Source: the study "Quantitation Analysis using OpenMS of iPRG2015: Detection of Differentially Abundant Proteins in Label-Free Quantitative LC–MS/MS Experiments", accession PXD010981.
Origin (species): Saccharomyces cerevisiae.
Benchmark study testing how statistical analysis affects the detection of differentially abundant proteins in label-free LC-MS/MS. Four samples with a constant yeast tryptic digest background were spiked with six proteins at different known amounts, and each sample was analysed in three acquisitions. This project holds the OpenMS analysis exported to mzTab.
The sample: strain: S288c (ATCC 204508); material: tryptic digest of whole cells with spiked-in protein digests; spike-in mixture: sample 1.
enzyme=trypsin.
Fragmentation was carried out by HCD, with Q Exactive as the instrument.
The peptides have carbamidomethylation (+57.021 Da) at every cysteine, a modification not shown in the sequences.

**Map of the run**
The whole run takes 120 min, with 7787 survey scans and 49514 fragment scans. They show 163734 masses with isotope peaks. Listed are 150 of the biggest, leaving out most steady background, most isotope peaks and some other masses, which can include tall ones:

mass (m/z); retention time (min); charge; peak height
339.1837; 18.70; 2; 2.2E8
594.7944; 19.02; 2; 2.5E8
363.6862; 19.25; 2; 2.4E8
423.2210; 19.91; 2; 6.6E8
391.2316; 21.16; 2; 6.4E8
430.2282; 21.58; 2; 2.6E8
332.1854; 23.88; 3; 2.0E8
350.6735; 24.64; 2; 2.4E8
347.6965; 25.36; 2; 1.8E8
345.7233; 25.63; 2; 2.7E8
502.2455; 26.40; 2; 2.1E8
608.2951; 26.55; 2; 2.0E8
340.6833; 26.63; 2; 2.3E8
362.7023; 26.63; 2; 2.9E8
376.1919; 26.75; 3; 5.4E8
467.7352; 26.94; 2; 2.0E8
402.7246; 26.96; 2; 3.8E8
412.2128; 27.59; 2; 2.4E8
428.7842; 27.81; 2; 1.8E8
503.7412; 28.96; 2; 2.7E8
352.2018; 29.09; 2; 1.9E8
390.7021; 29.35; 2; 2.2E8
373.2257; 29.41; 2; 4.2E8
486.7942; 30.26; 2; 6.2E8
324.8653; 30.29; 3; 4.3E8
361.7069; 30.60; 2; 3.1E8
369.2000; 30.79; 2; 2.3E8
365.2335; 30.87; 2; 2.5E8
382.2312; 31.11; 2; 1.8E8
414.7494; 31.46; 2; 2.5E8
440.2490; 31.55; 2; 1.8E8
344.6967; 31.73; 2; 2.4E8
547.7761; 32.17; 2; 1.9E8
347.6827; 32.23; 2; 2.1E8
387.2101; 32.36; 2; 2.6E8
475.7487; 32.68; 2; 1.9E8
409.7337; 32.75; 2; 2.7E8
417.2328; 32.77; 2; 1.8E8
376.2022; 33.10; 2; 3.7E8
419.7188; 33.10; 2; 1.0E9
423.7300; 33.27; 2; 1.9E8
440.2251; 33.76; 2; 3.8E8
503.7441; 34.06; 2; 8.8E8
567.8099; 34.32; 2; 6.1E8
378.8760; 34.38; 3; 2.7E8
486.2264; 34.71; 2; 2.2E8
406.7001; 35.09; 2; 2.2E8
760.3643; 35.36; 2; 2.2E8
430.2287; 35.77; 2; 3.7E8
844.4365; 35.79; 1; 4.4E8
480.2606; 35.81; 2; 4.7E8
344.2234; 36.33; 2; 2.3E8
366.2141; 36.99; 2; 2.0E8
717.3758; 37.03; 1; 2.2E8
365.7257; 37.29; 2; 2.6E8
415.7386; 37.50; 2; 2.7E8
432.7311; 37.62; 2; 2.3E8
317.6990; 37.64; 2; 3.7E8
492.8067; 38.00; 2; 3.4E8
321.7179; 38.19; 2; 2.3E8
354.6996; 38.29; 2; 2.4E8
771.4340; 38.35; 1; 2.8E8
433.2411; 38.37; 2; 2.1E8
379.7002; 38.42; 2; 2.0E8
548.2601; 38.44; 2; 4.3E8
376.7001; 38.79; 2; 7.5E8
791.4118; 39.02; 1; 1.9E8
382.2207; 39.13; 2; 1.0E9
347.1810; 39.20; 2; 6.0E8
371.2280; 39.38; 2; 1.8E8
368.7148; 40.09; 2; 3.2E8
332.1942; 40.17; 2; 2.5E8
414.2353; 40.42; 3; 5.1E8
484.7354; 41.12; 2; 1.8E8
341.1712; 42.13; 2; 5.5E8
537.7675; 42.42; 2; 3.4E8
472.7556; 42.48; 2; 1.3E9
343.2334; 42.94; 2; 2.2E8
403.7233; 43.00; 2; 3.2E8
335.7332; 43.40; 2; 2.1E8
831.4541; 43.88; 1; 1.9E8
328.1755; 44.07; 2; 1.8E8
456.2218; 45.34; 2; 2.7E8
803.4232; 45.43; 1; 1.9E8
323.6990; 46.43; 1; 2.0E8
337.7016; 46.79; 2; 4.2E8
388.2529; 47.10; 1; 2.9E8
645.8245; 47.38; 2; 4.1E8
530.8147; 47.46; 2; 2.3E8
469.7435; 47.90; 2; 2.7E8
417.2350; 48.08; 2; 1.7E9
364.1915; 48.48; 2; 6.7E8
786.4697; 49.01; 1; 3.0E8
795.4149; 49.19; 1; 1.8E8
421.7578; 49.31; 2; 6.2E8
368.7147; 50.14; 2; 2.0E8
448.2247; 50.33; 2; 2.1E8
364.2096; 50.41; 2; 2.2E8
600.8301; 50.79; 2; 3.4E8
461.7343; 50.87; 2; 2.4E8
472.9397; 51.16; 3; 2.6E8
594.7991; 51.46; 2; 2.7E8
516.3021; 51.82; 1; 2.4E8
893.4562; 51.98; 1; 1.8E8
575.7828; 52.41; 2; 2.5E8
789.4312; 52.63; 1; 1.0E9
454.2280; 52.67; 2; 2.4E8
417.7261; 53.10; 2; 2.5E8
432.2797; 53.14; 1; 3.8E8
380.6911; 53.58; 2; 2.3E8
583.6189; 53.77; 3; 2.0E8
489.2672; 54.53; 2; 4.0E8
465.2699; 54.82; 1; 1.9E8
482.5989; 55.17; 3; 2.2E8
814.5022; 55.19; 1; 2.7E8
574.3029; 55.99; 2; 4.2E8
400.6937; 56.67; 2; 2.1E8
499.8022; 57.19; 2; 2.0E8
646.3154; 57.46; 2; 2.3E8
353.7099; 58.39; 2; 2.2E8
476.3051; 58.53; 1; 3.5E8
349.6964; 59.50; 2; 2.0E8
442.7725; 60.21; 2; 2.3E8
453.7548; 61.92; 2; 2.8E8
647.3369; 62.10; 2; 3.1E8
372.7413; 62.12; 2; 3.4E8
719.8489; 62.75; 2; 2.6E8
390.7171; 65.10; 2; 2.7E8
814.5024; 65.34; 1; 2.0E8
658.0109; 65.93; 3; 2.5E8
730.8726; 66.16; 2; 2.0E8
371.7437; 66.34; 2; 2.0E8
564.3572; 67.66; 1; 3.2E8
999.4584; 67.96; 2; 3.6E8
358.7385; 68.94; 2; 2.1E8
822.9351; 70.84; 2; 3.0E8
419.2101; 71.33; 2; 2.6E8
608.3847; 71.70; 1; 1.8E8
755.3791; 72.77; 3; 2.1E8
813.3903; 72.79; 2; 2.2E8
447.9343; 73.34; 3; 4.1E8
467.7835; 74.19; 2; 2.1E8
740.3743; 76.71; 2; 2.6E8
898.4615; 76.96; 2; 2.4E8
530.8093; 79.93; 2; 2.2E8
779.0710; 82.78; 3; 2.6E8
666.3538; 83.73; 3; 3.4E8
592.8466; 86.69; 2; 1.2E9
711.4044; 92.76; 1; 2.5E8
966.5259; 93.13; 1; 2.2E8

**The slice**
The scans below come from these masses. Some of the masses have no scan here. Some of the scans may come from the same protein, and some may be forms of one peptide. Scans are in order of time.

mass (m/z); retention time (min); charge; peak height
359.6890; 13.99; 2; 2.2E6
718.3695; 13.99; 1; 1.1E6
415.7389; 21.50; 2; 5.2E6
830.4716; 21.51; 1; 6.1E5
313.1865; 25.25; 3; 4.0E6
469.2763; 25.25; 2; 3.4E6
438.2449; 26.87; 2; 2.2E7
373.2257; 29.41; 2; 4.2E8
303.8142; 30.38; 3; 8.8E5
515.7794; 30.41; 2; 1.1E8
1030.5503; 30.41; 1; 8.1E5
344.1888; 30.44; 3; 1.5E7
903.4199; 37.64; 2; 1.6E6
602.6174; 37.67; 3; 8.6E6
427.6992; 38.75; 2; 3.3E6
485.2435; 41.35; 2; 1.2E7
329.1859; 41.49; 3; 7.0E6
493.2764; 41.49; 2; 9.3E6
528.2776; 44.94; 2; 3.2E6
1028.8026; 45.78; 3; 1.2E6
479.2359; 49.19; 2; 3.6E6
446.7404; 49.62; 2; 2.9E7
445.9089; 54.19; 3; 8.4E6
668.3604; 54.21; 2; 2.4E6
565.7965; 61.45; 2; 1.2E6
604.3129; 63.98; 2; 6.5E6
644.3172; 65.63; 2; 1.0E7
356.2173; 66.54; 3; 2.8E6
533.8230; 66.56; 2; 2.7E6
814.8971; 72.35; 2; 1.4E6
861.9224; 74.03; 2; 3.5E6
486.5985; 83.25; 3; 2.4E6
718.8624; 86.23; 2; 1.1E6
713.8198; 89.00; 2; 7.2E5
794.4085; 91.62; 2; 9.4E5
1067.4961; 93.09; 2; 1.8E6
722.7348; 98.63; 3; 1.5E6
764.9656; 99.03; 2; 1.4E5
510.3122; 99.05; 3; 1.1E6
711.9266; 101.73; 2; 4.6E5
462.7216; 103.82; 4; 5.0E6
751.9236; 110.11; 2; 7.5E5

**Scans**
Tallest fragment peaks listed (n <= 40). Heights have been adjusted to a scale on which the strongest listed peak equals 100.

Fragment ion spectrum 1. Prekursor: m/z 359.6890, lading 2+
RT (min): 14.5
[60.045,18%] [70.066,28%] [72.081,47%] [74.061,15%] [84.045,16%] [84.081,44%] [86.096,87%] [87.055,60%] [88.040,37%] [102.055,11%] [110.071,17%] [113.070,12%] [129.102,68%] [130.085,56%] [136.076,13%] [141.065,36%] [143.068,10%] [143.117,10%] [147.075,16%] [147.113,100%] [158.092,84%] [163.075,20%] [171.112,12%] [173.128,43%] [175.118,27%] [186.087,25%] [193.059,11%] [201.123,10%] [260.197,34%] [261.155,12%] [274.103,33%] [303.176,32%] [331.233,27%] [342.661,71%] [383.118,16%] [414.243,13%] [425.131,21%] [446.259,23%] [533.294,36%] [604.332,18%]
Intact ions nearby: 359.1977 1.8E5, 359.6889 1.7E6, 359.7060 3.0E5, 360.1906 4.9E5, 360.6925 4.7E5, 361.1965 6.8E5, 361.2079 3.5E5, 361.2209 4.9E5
Peak labels: 147.113: y_1; 260.197: y_2; 331.233: y_3; 446.259: y_4; 533.294: y_5; 604.332: y_6; 186.087: b_2; 129.102: y_1-H2O; 130.085: y_1-NH3; 87.055: a_1; 158.092: a_2; 274.103: int. ASD; 60.045: imm(S); 84.081: imm(K-NH3); 86.096: imm(L/I); 88.040: imm(D)
Possible identities:
  NASDALK, 0.99

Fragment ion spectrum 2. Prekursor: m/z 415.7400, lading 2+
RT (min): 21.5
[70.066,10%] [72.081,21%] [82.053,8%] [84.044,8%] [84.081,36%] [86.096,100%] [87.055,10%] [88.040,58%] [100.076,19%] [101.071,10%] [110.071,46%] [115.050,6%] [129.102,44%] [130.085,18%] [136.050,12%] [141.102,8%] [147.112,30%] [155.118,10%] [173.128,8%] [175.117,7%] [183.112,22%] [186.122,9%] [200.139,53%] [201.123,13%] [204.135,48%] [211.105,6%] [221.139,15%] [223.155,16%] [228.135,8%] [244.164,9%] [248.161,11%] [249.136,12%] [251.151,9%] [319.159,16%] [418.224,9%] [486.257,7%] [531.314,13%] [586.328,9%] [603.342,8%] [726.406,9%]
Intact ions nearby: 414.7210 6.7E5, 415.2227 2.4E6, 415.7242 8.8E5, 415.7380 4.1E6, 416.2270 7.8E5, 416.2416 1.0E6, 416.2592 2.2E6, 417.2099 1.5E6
Peak labels: 147.112: y_1; 248.161: y_2; 603.342: y_5; 228.135: b_2; 129.102: y_1-H2O; 130.085: y_1-NH3; 586.328: y_5-NH3; 211.105: b_2-NH3; 87.055: a_1; 200.139: a_2; 72.081: imm(V); 84.044: imm(Q-NH3); 84.081: imm(K-NH3); 86.096: imm(L/I); 101.071: imm(Q)
Possible identities:
  NLQQVTK, 0.95

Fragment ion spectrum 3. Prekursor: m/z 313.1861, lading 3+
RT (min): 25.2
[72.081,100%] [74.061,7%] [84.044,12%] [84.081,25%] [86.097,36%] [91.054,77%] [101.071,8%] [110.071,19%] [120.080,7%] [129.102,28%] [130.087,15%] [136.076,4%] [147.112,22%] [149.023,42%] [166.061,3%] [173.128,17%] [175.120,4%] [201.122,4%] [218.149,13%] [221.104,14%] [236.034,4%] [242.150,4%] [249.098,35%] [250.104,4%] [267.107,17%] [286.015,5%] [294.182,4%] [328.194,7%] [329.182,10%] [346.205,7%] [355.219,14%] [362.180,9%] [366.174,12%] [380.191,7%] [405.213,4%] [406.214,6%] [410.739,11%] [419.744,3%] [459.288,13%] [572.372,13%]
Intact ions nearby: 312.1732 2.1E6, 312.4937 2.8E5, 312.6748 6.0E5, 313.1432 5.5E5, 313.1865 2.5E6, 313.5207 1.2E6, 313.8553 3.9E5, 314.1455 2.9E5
Peak labels: 147.112: y_1; 74.061: y_1++; 218.149: y_2; 346.205: y_3; 459.288: y_4; 572.372: y_5; 355.219: y_6++; 419.744: y_7++; 366.174: b_3; 129.102: y_1-H2O; 130.087: y_1-NH3; 328.194: y_3-H2O; 329.182: y_3-NH3; 410.739: y_7-H2O++; 201.122: a_2; 242.150: int. IQ; 249.098: int. EH-H2O; 267.107: int. EH; 362.180: int. EHI-H2O; 380.191: int. EHI; 72.081: imm(V); 84.044: imm(E-H2O); 84.081: imm(K-NH3); 86.097: imm(L/I); 101.071: imm(Q); 110.071: imm(H)
Possible identities:
  VEHIIQAK, 0.99

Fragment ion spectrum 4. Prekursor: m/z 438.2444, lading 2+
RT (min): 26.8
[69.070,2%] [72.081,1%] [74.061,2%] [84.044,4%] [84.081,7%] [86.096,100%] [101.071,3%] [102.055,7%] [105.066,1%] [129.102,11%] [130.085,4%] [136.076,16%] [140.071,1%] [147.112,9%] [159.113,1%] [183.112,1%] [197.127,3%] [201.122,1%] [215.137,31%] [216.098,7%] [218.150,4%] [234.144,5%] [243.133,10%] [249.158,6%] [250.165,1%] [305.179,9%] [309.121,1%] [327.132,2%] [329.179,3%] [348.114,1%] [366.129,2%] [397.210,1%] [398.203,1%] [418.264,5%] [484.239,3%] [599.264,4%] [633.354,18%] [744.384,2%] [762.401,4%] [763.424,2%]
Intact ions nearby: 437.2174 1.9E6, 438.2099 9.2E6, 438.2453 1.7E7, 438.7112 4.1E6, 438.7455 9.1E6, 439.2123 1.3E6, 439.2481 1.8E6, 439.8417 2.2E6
Peak labels: 147.112: y_1; 218.150: y_2; 305.179: y_3; 418.264: y_4; 633.354: y_6; 762.401: y_7; 243.133: b_2; 129.102: y_1-H2O; 130.085: y_1-NH3; 201.122: y_2-NH3; 744.384: y_7-H2O; 215.137: a_2; 216.098: int. SQ; 329.179: int. SQL; 84.044: imm(E-H2O); 84.081: imm(K-NH3); 86.096: imm(L/I); 101.071: imm(Q); 102.055: imm(E)
Possible identities:
  LESQLSAK, 0.99

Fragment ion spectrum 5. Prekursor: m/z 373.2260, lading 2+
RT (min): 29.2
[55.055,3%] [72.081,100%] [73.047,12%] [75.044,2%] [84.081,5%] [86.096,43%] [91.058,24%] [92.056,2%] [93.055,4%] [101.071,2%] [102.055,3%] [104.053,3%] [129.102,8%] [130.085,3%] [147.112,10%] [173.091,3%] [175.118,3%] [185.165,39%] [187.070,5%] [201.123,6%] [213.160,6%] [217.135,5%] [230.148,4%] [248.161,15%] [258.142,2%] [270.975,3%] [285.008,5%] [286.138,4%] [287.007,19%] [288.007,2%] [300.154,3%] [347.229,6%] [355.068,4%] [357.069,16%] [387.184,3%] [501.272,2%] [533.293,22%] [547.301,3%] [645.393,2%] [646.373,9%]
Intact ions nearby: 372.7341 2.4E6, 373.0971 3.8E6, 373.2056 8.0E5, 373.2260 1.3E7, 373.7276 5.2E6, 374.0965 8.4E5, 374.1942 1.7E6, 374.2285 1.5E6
Peak labels: 147.112: y_1; 248.161: y_2; 347.229: y_3; 533.293: y_5; 646.373: y_6; 213.160: b_2; 129.102: y_1-H2O; 130.085: y_1-NH3; 230.148: y_2-H2O; 258.142: y_5-H2O++; 185.165: a_2; 187.070: int. GE; 201.123: int. VT; 286.138: int. GEV; 300.154: int. LGE; 72.081: imm(V); 84.081: imm(K-NH3); 86.096: imm(L/I); 102.055: imm(E)
Possible identities:
  VLGEVTK, 0.95

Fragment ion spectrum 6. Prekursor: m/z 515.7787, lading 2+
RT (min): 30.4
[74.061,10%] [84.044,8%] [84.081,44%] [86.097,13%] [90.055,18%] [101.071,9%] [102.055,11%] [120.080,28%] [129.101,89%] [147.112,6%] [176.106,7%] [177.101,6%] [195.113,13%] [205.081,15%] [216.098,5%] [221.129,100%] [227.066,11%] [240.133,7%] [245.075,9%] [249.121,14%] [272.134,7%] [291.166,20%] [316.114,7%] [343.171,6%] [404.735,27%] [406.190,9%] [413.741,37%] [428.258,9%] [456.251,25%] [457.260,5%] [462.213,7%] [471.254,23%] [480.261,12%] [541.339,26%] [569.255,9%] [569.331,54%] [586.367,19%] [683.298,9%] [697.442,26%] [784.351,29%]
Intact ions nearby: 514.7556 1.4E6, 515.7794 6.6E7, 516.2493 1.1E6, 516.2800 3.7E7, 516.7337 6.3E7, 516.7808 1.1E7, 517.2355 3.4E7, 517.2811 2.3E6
Peak labels: 90.055: y_1; 205.081: y_2; 462.213: y_4; 272.134: b_2; 343.171: b_3; 456.251: b_4; 569.331: b_5; 697.442: b_6; 413.741: b_7++; 471.254: b_8++; 316.114: y_3-H2O; 404.735: b_7-H2O++; 428.258: a_4; 84.044: imm(E-H2O); 84.081: imm(K-NH3); 86.097: imm(L/I); 102.055: imm(E)
Possible identities:
  RDALLKEDA, 0.99

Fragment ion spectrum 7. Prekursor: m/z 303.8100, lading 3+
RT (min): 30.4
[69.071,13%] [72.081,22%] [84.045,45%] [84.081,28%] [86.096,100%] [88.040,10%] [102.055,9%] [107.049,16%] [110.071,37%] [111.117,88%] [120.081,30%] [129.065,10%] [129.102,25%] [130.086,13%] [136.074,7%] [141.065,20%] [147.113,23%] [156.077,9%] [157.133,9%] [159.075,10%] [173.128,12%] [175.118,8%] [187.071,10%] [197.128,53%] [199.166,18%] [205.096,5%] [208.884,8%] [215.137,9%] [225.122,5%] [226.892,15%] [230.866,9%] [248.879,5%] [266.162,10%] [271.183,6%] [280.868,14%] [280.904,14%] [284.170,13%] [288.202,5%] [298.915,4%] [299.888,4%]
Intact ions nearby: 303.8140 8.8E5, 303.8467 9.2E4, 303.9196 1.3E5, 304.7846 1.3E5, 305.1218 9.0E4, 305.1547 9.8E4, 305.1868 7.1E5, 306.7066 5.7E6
Peak labels: none
Possible identities: no reliable match

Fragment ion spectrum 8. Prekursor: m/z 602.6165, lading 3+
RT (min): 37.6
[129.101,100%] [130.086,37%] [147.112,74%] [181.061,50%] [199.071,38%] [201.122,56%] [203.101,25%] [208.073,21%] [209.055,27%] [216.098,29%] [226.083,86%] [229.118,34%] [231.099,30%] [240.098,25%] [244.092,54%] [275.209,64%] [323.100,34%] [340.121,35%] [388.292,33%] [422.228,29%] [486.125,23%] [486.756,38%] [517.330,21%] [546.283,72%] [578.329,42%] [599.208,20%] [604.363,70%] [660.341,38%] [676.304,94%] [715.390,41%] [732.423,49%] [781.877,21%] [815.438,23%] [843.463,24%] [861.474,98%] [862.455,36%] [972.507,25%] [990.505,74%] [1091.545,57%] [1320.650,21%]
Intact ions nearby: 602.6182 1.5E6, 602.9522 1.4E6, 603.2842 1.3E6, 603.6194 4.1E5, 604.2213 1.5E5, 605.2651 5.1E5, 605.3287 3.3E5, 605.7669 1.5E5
Peak labels: 147.112: y_1; 275.209: y_2; 388.292: y_3; 517.330: y_4; 604.363: y_5; 732.423: y_6; 861.474: y_7; 990.505: y_8; 1091.545: y_9; 546.283: y_9++; 660.341: y_11++; 781.877: y_13++; 244.092: b_2; 129.101: y_1-H2O; 130.086: y_1-NH3; 715.390: y_6-NH3; 843.463: y_7-H2O; 422.228: y_7-H2O++; 972.507: y_8-H2O; 486.756: y_8-H2O++; 226.083: b_2-H2O; 340.121: b_3-H2O; 216.098: a_2; 201.122: int. DL-CO; 203.101: int. TE-CO; 229.118: int. DL; 231.099: int. TE
Possible identities:
  ENNEDLTEEQSEIKK, 0.99

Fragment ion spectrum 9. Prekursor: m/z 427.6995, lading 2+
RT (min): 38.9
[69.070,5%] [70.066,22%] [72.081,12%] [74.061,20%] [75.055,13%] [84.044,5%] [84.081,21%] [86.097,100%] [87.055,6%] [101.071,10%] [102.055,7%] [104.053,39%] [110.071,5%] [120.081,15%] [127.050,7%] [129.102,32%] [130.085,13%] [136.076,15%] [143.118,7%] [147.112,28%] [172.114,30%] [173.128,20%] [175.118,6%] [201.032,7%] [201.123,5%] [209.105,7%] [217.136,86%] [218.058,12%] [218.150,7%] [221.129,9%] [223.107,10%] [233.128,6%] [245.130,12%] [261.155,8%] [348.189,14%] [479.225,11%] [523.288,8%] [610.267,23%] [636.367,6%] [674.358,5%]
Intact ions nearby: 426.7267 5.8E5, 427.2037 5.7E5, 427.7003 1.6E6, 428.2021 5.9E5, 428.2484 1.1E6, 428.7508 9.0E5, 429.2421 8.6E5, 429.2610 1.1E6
Peak labels: 147.112: y_1; 261.155: y_2; 348.189: y_3; 479.225: y_4; 610.267: y_5; 245.130: b_2; 129.102: y_1-H2O; 130.085: y_1-NH3; 217.136: a_2; 84.081: imm(K-NH3); 86.097: imm(L/I); 87.055: imm(N); 104.053: imm(M)
Possible identities:
  MIMMSNK, 0.99

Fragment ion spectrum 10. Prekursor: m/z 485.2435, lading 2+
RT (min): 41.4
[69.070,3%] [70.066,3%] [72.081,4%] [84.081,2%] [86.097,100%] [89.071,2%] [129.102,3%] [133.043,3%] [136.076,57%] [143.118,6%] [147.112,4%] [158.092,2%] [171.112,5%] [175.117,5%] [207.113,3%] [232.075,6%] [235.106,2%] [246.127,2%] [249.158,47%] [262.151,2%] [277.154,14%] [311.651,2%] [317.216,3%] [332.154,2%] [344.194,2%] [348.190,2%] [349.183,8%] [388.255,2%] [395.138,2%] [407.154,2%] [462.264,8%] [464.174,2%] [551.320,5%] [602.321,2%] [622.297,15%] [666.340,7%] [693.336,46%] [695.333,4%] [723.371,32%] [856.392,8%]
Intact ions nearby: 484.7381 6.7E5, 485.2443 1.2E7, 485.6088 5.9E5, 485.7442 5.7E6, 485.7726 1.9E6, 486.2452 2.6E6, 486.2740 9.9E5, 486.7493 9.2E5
Peak labels: 147.112: y_1; 693.336: y_6; 856.392: y_7; 277.154: b_2; 129.102: y_1-H2O; 249.158: a_2; 84.081: imm(K-NH3); 86.097: imm(L/I); 136.076: imm(Y)
Possible identities:
  LYQTSETK, 0.25

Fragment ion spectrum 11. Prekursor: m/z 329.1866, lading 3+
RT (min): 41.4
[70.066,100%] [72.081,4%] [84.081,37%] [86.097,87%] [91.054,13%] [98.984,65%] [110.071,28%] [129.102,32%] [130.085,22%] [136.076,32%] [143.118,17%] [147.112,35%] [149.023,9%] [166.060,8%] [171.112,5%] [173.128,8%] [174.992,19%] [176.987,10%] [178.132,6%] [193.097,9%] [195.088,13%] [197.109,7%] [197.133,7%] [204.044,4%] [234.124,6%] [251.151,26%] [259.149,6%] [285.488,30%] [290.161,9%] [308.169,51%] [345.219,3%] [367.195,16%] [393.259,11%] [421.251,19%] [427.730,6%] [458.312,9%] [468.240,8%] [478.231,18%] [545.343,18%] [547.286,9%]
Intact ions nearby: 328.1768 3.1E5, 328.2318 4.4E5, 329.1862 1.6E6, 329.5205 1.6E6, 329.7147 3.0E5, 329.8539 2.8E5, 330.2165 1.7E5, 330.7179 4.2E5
Peak labels: 147.112: y_1; 367.195: y_3; 468.240: y_4; 251.151: b_2; 308.169: b_3; 421.251: b_4; 129.102: y_1-H2O; 130.085: y_1-NH3; 547.286: y_5-H2O; 427.730: y_8-H2O++; 290.161: b_3-H2O; 393.259: a_4; 143.118: int. GL-CO; 171.112: int. GL; 195.088: int. HG; 70.066: imm(P); 84.081: imm(K-NH3); 86.097: imm(L/I); 110.071: imm(H); 136.076: imm(Y)
Possible identities:
  LHGLPTGYK, 0.99

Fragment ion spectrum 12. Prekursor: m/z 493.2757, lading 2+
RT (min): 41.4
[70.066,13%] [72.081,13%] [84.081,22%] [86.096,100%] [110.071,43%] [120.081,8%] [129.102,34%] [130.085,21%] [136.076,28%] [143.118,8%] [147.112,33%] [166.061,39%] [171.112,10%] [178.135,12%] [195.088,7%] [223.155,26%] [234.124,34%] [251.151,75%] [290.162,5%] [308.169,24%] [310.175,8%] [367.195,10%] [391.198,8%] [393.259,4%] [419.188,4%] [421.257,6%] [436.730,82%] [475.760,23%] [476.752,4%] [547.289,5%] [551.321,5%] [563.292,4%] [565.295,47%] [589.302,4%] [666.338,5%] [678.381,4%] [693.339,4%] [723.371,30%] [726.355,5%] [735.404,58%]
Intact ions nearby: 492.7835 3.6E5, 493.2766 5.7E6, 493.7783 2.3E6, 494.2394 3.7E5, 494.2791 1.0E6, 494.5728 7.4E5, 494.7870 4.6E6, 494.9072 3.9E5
The same neutral mass as scan 11, in a different charge state and at about the same time. The peaks in common include that scan's b_2, b_3, b_4, y_1 and y_3.
Peak labels: 147.112: y_1; 310.175: y_2; 367.195: y_3; 565.295: y_5; 678.381: y_6; 735.404: y_7; 436.730: y_8++; 251.151: b_2; 308.169: b_3; 421.257: b_4; 129.102: y_1-H2O; 130.085: y_1-NH3; 547.289: y_5-H2O; 290.162: b_3-H2O; 223.155: a_2; 393.259: a_4; 143.118: int. GL-CO; 171.112: int. GL; 195.088: int. HG; 419.188: int. PTGY; 70.066: imm(P); 84.081: imm(K-NH3); 86.096: imm(L/I); 110.071: imm(H); 136.076: imm(Y)
Possible identities:
  LHGLPTGYK, 0.99

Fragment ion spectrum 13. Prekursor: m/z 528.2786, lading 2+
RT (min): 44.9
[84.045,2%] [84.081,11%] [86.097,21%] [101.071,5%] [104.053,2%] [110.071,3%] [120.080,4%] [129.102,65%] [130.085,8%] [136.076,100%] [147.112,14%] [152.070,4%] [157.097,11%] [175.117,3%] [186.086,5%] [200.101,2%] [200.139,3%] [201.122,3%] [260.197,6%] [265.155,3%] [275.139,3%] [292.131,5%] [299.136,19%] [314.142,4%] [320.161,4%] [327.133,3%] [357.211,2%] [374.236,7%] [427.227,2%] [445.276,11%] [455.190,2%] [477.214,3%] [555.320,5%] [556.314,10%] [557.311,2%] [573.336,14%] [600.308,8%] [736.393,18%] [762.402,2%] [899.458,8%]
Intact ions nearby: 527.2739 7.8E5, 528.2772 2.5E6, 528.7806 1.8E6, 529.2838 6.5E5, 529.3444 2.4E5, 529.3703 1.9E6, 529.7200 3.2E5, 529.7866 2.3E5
Peak labels: 147.112: y_1; 260.197: y_2; 374.236: y_3; 445.276: y_4; 573.336: y_5; 736.393: y_6; 899.458: y_7; 157.097: b_2; 320.161: b_3; 130.085: y_1-NH3; 357.211: y_3-NH3; 556.314: y_5-NH3; 129.102: a_2; 186.086: int. AN; 200.101: int. QA; 292.131: int. YQ; 299.136: int. YY-CO; 327.133: int. YY; 427.227: int. QANI; 455.190: int. YYQ; 84.045: imm(Q-NH3); 84.081: imm(K-NH3); 86.097: imm(L/I); 101.071: imm(Q); 136.076: imm(Y)
Possible identities:
  GVYYQANIK, 0.99

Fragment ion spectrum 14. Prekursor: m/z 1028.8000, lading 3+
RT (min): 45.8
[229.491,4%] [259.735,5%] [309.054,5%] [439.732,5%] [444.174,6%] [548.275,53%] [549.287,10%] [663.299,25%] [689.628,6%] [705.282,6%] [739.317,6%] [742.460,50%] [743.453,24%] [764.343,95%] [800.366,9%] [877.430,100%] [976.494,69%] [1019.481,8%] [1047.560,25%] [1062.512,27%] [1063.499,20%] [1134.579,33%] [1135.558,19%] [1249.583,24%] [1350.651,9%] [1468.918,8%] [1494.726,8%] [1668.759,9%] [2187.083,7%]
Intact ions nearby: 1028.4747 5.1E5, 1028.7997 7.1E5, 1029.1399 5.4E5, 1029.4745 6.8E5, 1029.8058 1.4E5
Peak labels: none
Possible identities: unassigned

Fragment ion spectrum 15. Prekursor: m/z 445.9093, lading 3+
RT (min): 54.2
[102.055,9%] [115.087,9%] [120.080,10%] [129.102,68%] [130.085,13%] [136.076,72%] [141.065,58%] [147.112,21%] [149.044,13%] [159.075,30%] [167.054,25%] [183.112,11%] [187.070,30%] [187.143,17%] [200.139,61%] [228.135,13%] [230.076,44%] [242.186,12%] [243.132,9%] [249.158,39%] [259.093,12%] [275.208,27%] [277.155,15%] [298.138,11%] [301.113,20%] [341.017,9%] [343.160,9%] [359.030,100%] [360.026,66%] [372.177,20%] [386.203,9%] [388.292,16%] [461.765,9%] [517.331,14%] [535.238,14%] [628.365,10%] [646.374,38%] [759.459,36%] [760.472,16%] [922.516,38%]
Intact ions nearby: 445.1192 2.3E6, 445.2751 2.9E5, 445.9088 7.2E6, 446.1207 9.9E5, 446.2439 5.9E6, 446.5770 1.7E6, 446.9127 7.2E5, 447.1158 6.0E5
Peak labels: 147.112: y_1; 275.208: y_2; 388.292: y_3; 517.331: y_4; 646.374: y_5; 759.459: y_6; 922.516: y_7; 461.765: y_7++; 187.070: b_2; 301.113: b_3; 129.102: y_1-H2O; 130.085: y_1-NH3; 628.365: y_5-H2O; 159.075: a_2; 343.160: int. DNI; 372.177: int. IEE; 535.238: int. YIEE; 102.055: imm(E); 136.076: imm(Y)
Possible identities:
  ADNIYIEEIKK, 0.99

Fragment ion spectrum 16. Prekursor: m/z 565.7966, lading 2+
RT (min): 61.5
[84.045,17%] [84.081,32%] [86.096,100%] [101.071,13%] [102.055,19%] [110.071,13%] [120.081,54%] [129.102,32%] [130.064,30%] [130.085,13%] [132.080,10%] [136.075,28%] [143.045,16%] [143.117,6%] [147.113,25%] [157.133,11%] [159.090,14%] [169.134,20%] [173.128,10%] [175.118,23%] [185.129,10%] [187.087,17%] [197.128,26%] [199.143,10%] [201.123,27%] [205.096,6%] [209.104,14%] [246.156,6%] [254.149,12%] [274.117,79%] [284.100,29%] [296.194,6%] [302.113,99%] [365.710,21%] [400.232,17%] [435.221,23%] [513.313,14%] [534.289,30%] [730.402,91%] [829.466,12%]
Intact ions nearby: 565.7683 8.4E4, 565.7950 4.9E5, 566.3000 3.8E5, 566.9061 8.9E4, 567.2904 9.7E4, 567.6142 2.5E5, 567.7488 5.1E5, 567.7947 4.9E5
Peak labels: 147.113: y_1; 435.221: y_4; 534.289: y_5; 730.402: y_7; 365.710: y_7++; 829.466: y_8; 302.113: b_2; 129.102: y_1-H2O; 130.085: y_1-NH3; 284.100: b_2-H2O; 274.117: a_2; 169.134: int. VP-CO; 197.128: int. VP; 199.143: int. VV; 296.194: int. VPV; 84.081: imm(K-NH3); 159.090: imm(W)
Possible identities:
  DWVPVVSNSK, 0.99

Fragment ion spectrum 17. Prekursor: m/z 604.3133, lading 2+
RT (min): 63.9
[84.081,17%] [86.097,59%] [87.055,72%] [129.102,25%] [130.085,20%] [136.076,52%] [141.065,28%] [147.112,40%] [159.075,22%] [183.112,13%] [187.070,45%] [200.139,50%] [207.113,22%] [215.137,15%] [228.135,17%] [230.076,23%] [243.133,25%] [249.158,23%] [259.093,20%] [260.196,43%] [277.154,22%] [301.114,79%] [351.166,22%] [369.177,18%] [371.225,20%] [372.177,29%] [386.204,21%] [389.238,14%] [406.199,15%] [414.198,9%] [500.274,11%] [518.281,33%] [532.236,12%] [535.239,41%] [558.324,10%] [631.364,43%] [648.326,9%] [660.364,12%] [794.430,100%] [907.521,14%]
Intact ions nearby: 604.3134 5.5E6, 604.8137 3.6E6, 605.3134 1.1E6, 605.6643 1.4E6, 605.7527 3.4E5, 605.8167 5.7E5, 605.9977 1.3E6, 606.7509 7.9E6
Relative to scan 15, the neutral mass is about 128.09 Da lighter. Recurring here: that scan's b_2, b_3 and y_1. Shifted by that mass: that scan's y_3 to 260.196 (y_2 here), y_4 to 389.238 (y_3 here), y_5 to 518.281 (y_4 here), y_6 to 631.364 (y_5 here), y_7 to 794.430 (y_6 here).
Peak labels: 147.112: y_1; 260.196: y_2; 389.238: y_3; 518.281: y_4; 631.364: y_5; 794.430: y_6; 187.070: b_2; 301.114: b_3; 414.198: b_4; 129.102: y_1-H2O; 130.085: y_1-NH3; 371.225: y_3-H2O; 500.274: y_4-H2O; 159.075: a_2; 386.204: a_4; 200.139: int. NI-CO; 215.137: int. IE-CO; 228.135: int. NI; 230.076: int. DN; 243.133: int. IE; 249.158: int. IY-CO; 259.093: int. EE; 277.154: int. IY; 372.177: int. IEE; 406.199: int. YIE; 535.239: int. YIEE; 84.081: imm(K-NH3); 86.097: imm(L/I); 87.055: imm(N); 136.076: imm(Y)
Possible identities:
  ADNIYIEEIK, 0.99

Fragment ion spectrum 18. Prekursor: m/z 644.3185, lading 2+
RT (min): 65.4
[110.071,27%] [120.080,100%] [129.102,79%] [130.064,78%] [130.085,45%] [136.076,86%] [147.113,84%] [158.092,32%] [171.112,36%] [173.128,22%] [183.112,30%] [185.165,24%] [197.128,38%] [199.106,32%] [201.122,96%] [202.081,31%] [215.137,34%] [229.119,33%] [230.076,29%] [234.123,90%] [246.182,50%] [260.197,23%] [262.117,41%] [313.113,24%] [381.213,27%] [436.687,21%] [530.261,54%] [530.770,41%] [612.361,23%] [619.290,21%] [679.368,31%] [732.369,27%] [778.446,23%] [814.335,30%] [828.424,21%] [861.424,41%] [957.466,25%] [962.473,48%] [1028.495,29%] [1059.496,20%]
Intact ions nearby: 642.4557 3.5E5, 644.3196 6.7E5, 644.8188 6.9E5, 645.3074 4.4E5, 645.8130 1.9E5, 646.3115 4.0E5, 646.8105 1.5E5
Peak labels: 147.113: y_1; 246.182: y_2; 619.290: y_5; 732.369: y_6; 861.424: y_7; 962.473: y_8; 530.261: y_9++; 229.119: b_2; 129.102: y_1-H2O; 130.085: y_1-NH3; 201.122: a_2
Possible identities:
  LDPTEIEEDVK, 0.99

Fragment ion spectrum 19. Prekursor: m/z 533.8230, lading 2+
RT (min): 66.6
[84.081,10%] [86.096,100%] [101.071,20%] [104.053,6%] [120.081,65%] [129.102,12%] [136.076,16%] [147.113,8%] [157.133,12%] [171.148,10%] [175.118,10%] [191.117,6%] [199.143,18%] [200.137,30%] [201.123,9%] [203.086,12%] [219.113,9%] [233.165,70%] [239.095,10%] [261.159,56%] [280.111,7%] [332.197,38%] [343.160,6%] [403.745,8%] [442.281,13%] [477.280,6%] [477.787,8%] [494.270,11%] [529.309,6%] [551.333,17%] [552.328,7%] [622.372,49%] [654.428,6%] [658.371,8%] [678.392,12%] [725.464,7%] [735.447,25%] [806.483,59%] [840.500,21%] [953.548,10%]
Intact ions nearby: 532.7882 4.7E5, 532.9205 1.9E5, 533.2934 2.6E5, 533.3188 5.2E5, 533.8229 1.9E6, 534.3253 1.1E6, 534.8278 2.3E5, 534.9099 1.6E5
Peak labels: 147.113: y_1; 551.333: y_4; 622.372: y_5; 735.447: y_6; 806.483: y_7; 403.745: y_7++; 953.548: y_8; 477.280: y_8++; 261.159: b_2; 332.197: b_3; 129.102: y_1-H2O; 233.165: a_2; 191.117: int. FA-CO; 219.113: int. FA; 84.081: imm(K-NH3); 86.096: imm(L/I); 120.081: imm(F)
Possible identities:
  IFAIAFTRK, 0.99

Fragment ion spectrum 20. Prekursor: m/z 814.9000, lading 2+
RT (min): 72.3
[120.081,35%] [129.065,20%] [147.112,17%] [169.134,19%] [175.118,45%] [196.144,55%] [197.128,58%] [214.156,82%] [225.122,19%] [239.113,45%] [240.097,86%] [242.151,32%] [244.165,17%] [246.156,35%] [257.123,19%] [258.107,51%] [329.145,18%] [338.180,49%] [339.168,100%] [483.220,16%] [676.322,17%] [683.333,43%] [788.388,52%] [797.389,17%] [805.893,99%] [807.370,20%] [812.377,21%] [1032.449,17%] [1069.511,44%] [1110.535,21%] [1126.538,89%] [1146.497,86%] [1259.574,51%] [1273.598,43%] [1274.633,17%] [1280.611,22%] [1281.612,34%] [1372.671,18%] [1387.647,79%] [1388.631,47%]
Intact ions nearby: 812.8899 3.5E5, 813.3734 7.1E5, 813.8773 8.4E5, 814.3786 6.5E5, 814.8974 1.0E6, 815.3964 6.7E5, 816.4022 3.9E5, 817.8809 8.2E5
Peak labels: 175.118: y_1; 788.388: y_6; 1032.449: y_8; 1146.497: y_9; 1259.574: y_10; 1372.671: y_11; 257.123: b_2; 239.113: b_2-H2O; 240.097: b_2-NH3; 805.893: prec-H2O++
Possible identities:
  QQIINEDYSSYLR, 0.99

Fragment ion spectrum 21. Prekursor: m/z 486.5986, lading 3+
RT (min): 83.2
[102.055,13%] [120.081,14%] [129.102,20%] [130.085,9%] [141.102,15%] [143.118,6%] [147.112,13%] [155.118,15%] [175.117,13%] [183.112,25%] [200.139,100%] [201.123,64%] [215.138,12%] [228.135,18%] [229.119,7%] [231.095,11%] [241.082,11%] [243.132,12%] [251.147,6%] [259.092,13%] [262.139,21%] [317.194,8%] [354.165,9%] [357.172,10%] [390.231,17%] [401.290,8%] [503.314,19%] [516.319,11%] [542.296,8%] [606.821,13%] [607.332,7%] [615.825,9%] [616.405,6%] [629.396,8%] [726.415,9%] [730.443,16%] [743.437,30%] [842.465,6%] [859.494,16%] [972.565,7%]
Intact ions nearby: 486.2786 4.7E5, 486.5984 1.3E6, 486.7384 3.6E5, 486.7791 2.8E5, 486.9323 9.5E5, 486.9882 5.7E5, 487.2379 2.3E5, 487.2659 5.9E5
Peak labels: 147.112: y_1; 262.139: y_2; 390.231: y_3; 503.314: y_4; 616.405: y_5; 730.443: y_6; 859.494: y_7; 972.565: y_8; 615.825: y_10++; 228.135: b_2; 357.172: b_3; 129.102: y_1-H2O; 130.085: y_1-NH3; 842.465: y_7-NH3; 542.296: y_9-H2O++; 606.821: y_10-H2O++; 200.139: a_2; 215.138: int. IE-CO; 231.095: int. EE-CO; 241.082: int. EE-H2O; 243.132: int. IE; 259.092: int. EE; 102.055: imm(E)
Possible identities:
  NIEELENLLKDK, 0.99

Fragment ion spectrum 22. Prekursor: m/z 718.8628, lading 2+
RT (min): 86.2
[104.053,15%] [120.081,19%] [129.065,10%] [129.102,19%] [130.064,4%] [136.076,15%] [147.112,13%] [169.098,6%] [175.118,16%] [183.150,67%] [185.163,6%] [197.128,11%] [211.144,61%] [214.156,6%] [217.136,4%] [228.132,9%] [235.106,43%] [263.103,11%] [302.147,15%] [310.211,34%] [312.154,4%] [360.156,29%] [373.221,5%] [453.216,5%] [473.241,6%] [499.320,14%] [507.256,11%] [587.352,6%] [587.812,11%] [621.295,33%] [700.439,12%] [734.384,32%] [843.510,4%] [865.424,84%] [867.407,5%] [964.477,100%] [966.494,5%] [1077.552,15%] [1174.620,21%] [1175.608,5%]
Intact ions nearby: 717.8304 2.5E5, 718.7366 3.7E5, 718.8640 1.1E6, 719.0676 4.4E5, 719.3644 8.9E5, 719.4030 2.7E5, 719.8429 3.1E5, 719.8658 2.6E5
Peak labels: 175.118: y_1; 507.256: y_5; 621.295: y_6; 734.384: y_7; 865.424: y_8; 964.477: y_9; 1077.552: y_10; 1174.620: y_11; 587.812: y_11++; 263.103: b_2; 360.156: b_3; 473.241: b_4; 302.147: y_3-NH3; 235.106: a_2; 183.150: int. PI-CO; 211.144: int. PI; 310.211: int. PIV; 104.053: imm(M); 120.081: imm(F)
Possible identities:
  DFPIVMLNSTGSR, 0.99

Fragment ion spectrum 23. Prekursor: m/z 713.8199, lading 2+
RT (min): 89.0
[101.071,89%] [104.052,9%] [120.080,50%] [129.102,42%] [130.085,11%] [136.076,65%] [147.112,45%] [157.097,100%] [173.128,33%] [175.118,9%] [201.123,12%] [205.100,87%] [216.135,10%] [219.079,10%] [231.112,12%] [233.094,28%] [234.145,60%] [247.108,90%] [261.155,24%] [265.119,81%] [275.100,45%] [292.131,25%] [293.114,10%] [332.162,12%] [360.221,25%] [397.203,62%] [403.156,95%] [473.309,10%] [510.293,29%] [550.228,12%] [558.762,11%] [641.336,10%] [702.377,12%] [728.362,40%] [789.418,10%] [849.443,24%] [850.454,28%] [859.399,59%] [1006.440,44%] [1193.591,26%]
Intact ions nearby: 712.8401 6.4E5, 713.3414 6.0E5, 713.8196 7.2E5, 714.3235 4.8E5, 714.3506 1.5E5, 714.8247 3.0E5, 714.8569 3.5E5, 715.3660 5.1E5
Peak labels: 147.112: y_1; 234.145: y_2; 397.203: y_3; 510.293: y_4; 641.336: y_5; 728.362: y_6; 859.399: y_7; 293.114: b_2; 129.102: y_1-H2O; 130.085: y_1-NH3; 216.135: y_2-H2O; 558.762: y_9-H2O++; 275.100: b_2-H2O; 403.156: b_3-H2O; 550.228: b_4-H2O; 265.119: a_2; 219.079: int. MS; 292.131: int. YQ; 332.162: int. SML; 101.071: imm(Q); 104.052: imm(M); 120.080: imm(F); 136.076: imm(Y)
Possible identities:
  EYQFMSMLYSK, 0.99

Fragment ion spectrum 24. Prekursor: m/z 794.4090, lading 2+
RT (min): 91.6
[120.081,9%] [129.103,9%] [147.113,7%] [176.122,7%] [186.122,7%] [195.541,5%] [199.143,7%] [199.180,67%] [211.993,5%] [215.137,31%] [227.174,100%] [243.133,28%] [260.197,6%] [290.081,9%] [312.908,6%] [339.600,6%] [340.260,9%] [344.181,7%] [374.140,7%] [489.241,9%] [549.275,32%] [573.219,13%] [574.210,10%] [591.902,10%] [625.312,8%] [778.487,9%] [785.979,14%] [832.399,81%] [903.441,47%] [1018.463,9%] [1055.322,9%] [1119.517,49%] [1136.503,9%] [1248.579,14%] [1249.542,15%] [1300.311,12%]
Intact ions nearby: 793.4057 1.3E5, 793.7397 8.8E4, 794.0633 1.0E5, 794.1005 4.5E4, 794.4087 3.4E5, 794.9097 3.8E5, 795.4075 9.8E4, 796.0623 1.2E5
Peak labels: 147.113: y_1; 260.197: y_2; 549.275: y_4; 832.399: y_6; 903.441: y_7; 1018.463: y_8; 1119.517: y_9; 1248.579: y_10; 227.174: b_2; 340.260: b_3; 129.103: y_1-H2O; 199.180: a_2; 215.137: int. LE-CO; 243.133: int. LE; 290.081: int. CE; 344.181: int. LET
Possible identities:
  LLLETDAPWCEIK, 0.99

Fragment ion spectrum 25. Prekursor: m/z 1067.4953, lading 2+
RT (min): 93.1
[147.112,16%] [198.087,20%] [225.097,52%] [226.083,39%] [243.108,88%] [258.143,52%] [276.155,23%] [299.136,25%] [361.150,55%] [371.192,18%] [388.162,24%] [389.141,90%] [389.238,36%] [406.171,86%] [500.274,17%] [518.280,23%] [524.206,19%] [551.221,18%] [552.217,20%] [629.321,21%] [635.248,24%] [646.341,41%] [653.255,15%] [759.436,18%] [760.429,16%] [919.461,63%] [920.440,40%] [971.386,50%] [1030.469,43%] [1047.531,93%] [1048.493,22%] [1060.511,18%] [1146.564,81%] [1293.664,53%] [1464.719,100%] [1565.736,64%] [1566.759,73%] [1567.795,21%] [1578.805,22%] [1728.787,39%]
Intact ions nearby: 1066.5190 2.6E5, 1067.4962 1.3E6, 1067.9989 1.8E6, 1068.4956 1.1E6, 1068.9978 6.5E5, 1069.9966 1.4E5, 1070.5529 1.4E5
Peak labels: 147.112: y_1; 276.155: y_2; 389.238: y_3; 518.280: y_4; 646.341: y_5; 759.436: y_6; 919.461: y_7; 1047.531: y_8; 1146.564: y_9; 1293.664: y_10; 1464.719: y_12; 1565.736: y_13; 243.108: b_2; 406.171: b_3; 258.143: y_2-H2O; 500.274: y_4-H2O; 629.321: y_5-NH3; 1030.469: y_8-NH3; 225.097: b_2-H2O; 226.083: b_2-NH3; 388.162: b_3-H2O; 389.141: b_3-NH3; 551.221: b_4-H2O; 552.217: b_4-NH3; 653.255: b_5-NH3; 971.386: b_8-NH3; 371.192: int. LQE
Possible identities:
  QNYYTGNFVQCLQEIEK, 0.99

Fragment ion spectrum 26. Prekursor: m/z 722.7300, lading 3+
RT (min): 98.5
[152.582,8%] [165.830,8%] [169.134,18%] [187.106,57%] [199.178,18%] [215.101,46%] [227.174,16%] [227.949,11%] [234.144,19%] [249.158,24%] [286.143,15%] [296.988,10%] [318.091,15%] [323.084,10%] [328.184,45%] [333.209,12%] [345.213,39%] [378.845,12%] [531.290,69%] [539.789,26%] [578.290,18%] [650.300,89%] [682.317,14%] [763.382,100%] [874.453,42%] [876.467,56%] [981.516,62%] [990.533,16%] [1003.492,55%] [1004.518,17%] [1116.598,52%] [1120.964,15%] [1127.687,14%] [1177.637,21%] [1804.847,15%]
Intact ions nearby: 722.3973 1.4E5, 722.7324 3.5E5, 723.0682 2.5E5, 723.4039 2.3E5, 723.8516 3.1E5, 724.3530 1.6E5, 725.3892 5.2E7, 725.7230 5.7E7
Peak labels: 234.144: y_2; 333.209: y_3; 650.300: y_6; 763.382: y_7; 876.467: y_8; 286.143: b_3; 981.516: b_9; 539.789: b_10++; 1177.637: b_11; 318.091: int. SDD
Possible identities:
  IDGIKPLDEPVLLLSDDVSK, 0.90

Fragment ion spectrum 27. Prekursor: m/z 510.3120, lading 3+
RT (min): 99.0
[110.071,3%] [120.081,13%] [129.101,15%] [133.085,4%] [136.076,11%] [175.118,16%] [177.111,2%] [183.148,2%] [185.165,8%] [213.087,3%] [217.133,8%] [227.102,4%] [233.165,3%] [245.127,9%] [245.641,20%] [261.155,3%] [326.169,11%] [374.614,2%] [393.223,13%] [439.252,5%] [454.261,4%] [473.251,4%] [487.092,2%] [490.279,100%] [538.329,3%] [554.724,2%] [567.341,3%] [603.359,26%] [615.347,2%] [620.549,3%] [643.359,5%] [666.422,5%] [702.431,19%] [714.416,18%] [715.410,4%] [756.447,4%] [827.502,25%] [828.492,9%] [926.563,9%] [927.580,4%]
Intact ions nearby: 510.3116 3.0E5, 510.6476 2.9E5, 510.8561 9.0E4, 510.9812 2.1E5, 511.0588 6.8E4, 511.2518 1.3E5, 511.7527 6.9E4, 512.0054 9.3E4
Peak labels: 175.118: y_1; 393.223: y_3; 490.279: y_4; 245.641: y_4++; 603.359: y_5; 702.431: y_6; 261.155: b_2; 615.347: b_5; 714.416: b_6; 827.502: b_7; 926.563: b_8; 473.251: y_4-NH3; 233.165: a_2; 217.133: int. PF-CO; 227.102: int. PE; 245.127: int. PF; 326.169: int. PEV; 439.252: int. PEVL; 454.261: int. KPEV; 120.081: imm(F)
Possible identities:
  LFKPEVLVLPFAR, 0.99

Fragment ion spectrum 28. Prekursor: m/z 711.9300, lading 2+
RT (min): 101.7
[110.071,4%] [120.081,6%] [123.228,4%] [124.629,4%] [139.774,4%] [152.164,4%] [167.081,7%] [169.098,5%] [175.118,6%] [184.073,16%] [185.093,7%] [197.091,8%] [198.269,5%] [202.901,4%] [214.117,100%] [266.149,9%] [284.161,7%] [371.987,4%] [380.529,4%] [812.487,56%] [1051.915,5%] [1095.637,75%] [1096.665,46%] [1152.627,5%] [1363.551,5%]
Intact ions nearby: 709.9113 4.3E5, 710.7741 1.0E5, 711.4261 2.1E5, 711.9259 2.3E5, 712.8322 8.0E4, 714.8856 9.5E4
Peak labels: none
Possible identities: unassigned

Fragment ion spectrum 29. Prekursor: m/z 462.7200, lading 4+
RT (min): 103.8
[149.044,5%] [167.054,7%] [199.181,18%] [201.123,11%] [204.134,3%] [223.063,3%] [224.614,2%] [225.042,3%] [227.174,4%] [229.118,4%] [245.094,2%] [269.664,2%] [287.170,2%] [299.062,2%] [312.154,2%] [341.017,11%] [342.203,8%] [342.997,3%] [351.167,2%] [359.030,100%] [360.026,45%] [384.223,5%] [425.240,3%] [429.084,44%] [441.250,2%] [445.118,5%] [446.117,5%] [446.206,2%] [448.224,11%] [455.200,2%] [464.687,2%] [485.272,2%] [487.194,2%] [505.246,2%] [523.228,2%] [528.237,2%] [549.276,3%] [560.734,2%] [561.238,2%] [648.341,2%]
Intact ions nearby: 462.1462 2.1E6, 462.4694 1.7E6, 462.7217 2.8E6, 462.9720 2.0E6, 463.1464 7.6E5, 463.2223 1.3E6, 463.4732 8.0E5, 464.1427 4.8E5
Peak labels: none
Possible identities: no reliable match

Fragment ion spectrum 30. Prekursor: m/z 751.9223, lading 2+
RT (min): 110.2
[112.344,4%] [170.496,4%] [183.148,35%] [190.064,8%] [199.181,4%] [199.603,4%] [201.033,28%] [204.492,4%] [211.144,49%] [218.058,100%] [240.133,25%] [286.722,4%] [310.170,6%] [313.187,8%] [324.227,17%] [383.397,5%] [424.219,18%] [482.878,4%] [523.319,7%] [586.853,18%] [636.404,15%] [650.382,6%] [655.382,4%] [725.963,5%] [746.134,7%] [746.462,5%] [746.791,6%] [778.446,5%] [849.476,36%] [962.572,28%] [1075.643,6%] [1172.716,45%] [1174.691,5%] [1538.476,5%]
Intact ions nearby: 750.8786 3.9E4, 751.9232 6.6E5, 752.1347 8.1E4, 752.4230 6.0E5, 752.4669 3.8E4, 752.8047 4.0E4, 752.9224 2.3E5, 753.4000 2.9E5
Peak labels: 310.170: y_2; 424.219: y_3; 650.382: y_5; 778.446: y_6; 849.476: y_7; 962.572: y_8; 1075.643: y_9; 1172.716: y_10; 586.853: y_10++; 218.058: b_2; 190.064: a_2; 183.148: int. IP-CO; 211.144: int. IP; 313.187: int. IAQ; 324.227: int. IPL; 523.319: int. PLIAQ; 636.404: int. PLIAQL
Possible identities:
  GCIPLIAQLINYK, 0.99

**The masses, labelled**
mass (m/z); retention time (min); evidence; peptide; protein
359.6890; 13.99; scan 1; NASDALK; RPS1B
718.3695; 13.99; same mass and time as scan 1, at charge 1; NASDALK; RPS1B
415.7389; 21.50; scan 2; NLQQVTK; MGE1
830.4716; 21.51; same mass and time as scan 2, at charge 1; NLQQVTK; MGE1
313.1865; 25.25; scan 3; VEHIIQAK; RPL19A
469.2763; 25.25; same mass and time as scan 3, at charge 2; VEHIIQAK; RPL19A
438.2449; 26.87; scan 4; LESQLSAK; MGE1
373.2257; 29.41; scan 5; VLGEVTK; GUA1
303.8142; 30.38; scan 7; not assigned; -
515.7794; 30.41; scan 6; RDALLKEDA; RPL19A
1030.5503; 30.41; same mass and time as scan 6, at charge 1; RDALLKEDA; RPL19A
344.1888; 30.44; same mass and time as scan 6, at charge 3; RDALLKEDA; RPL19A
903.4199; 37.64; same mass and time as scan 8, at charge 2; ENNEDLTEEQSEIKK; MGE1
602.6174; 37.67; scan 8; ENNEDLTEEQSEIKK; MGE1
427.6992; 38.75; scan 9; MIMMSNK; NOP7
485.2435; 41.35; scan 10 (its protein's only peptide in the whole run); LYQTSETK (only a guess); ORC2, if the peptide is right (rests on one peptide)
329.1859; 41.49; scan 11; LHGLPTGYK; GUA1
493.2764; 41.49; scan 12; LHGLPTGYK; GUA1
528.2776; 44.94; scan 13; GVYYQANIK; NOP7
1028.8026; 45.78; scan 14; not assigned; -
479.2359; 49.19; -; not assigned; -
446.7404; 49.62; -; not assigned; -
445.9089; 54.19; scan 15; ADNIYIEEIKK; GUA1
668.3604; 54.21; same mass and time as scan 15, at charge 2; ADNIYIEEIKK; GUA1
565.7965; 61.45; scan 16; DWVPVVSNSK; MRPL10
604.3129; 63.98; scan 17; ADNIYIEEIK; GUA1
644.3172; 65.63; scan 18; LDPTEIEEDVK; NOP7
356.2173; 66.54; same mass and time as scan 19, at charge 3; IFAIAFTRK; RPS1B (or a close relative)
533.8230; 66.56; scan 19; IFAIAFTRK; RPS1B (or a close relative)
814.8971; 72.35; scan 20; QQIINEDYSSYLR; ABZ2
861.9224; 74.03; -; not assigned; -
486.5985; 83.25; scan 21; NIEELENLLKDK; SEC28
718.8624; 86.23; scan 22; DFPIVMLNSTGSR; CDD1
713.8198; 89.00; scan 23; EYQFMSMLYSK; RIO2
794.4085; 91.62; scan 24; LLLETDAPWCEIK; YBL055C
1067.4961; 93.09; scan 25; QNYYTGNFVQCLQEIEK; SEC28
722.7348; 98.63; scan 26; IDGIKPLDEPVLLLSDDVSK; STE23
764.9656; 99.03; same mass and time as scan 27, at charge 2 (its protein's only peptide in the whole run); LFKPEVLVLPFAR; GNT1 (rests on one peptide)
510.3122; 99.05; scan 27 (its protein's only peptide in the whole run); LFKPEVLVLPFAR; GNT1 (rests on one peptide)
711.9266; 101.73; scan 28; not assigned; -
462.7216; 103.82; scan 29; not assigned; -
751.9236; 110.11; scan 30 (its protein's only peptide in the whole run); GCIPLIAQLINYK; VMA22 (rests on one peptide)

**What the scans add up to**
- Scans 1 and 19: 2 peptides of Small ribosomal subunit protein eS1B (RPS1B, P23248). These scans cover residues 56-62 and 137-145 of its 255 residues. 1 of the peptides could also come from a close relative.
- Scans 2, 4 and 8: 3 peptides of GrpE protein homolog, mitochondrial (MGE1, P38523). These scans cover residues 55-77 and 97-103 of its 228 residues.
- Scans 3 and 6: 2 peptides of Large ribosomal subunit protein eL19A (RPL19A, P0CX82). These scans cover residues 139-146 and 181-189 of its 189 residues.
- Scans 5, 11, 12, 15 and 17: 4 peptides of GMP synthase [glutamine-hydrolyzing] (GUA1, P38625). These scans cover residues 142-150, 412-418 and 427-437 of its 525 residues.
- Scans 9, 13 and 18: 3 peptides of Pescadillo homolog (NOP7, P53261). These scans cover residues 185-193, 275-285 and 556-562 of its 605 residues.
- Scans 21 and 25: 2 peptides of Coatomer subunit epsilon (SEC28, P40509). These scans cover residues 8-24 and 71-82 of its 296 residues.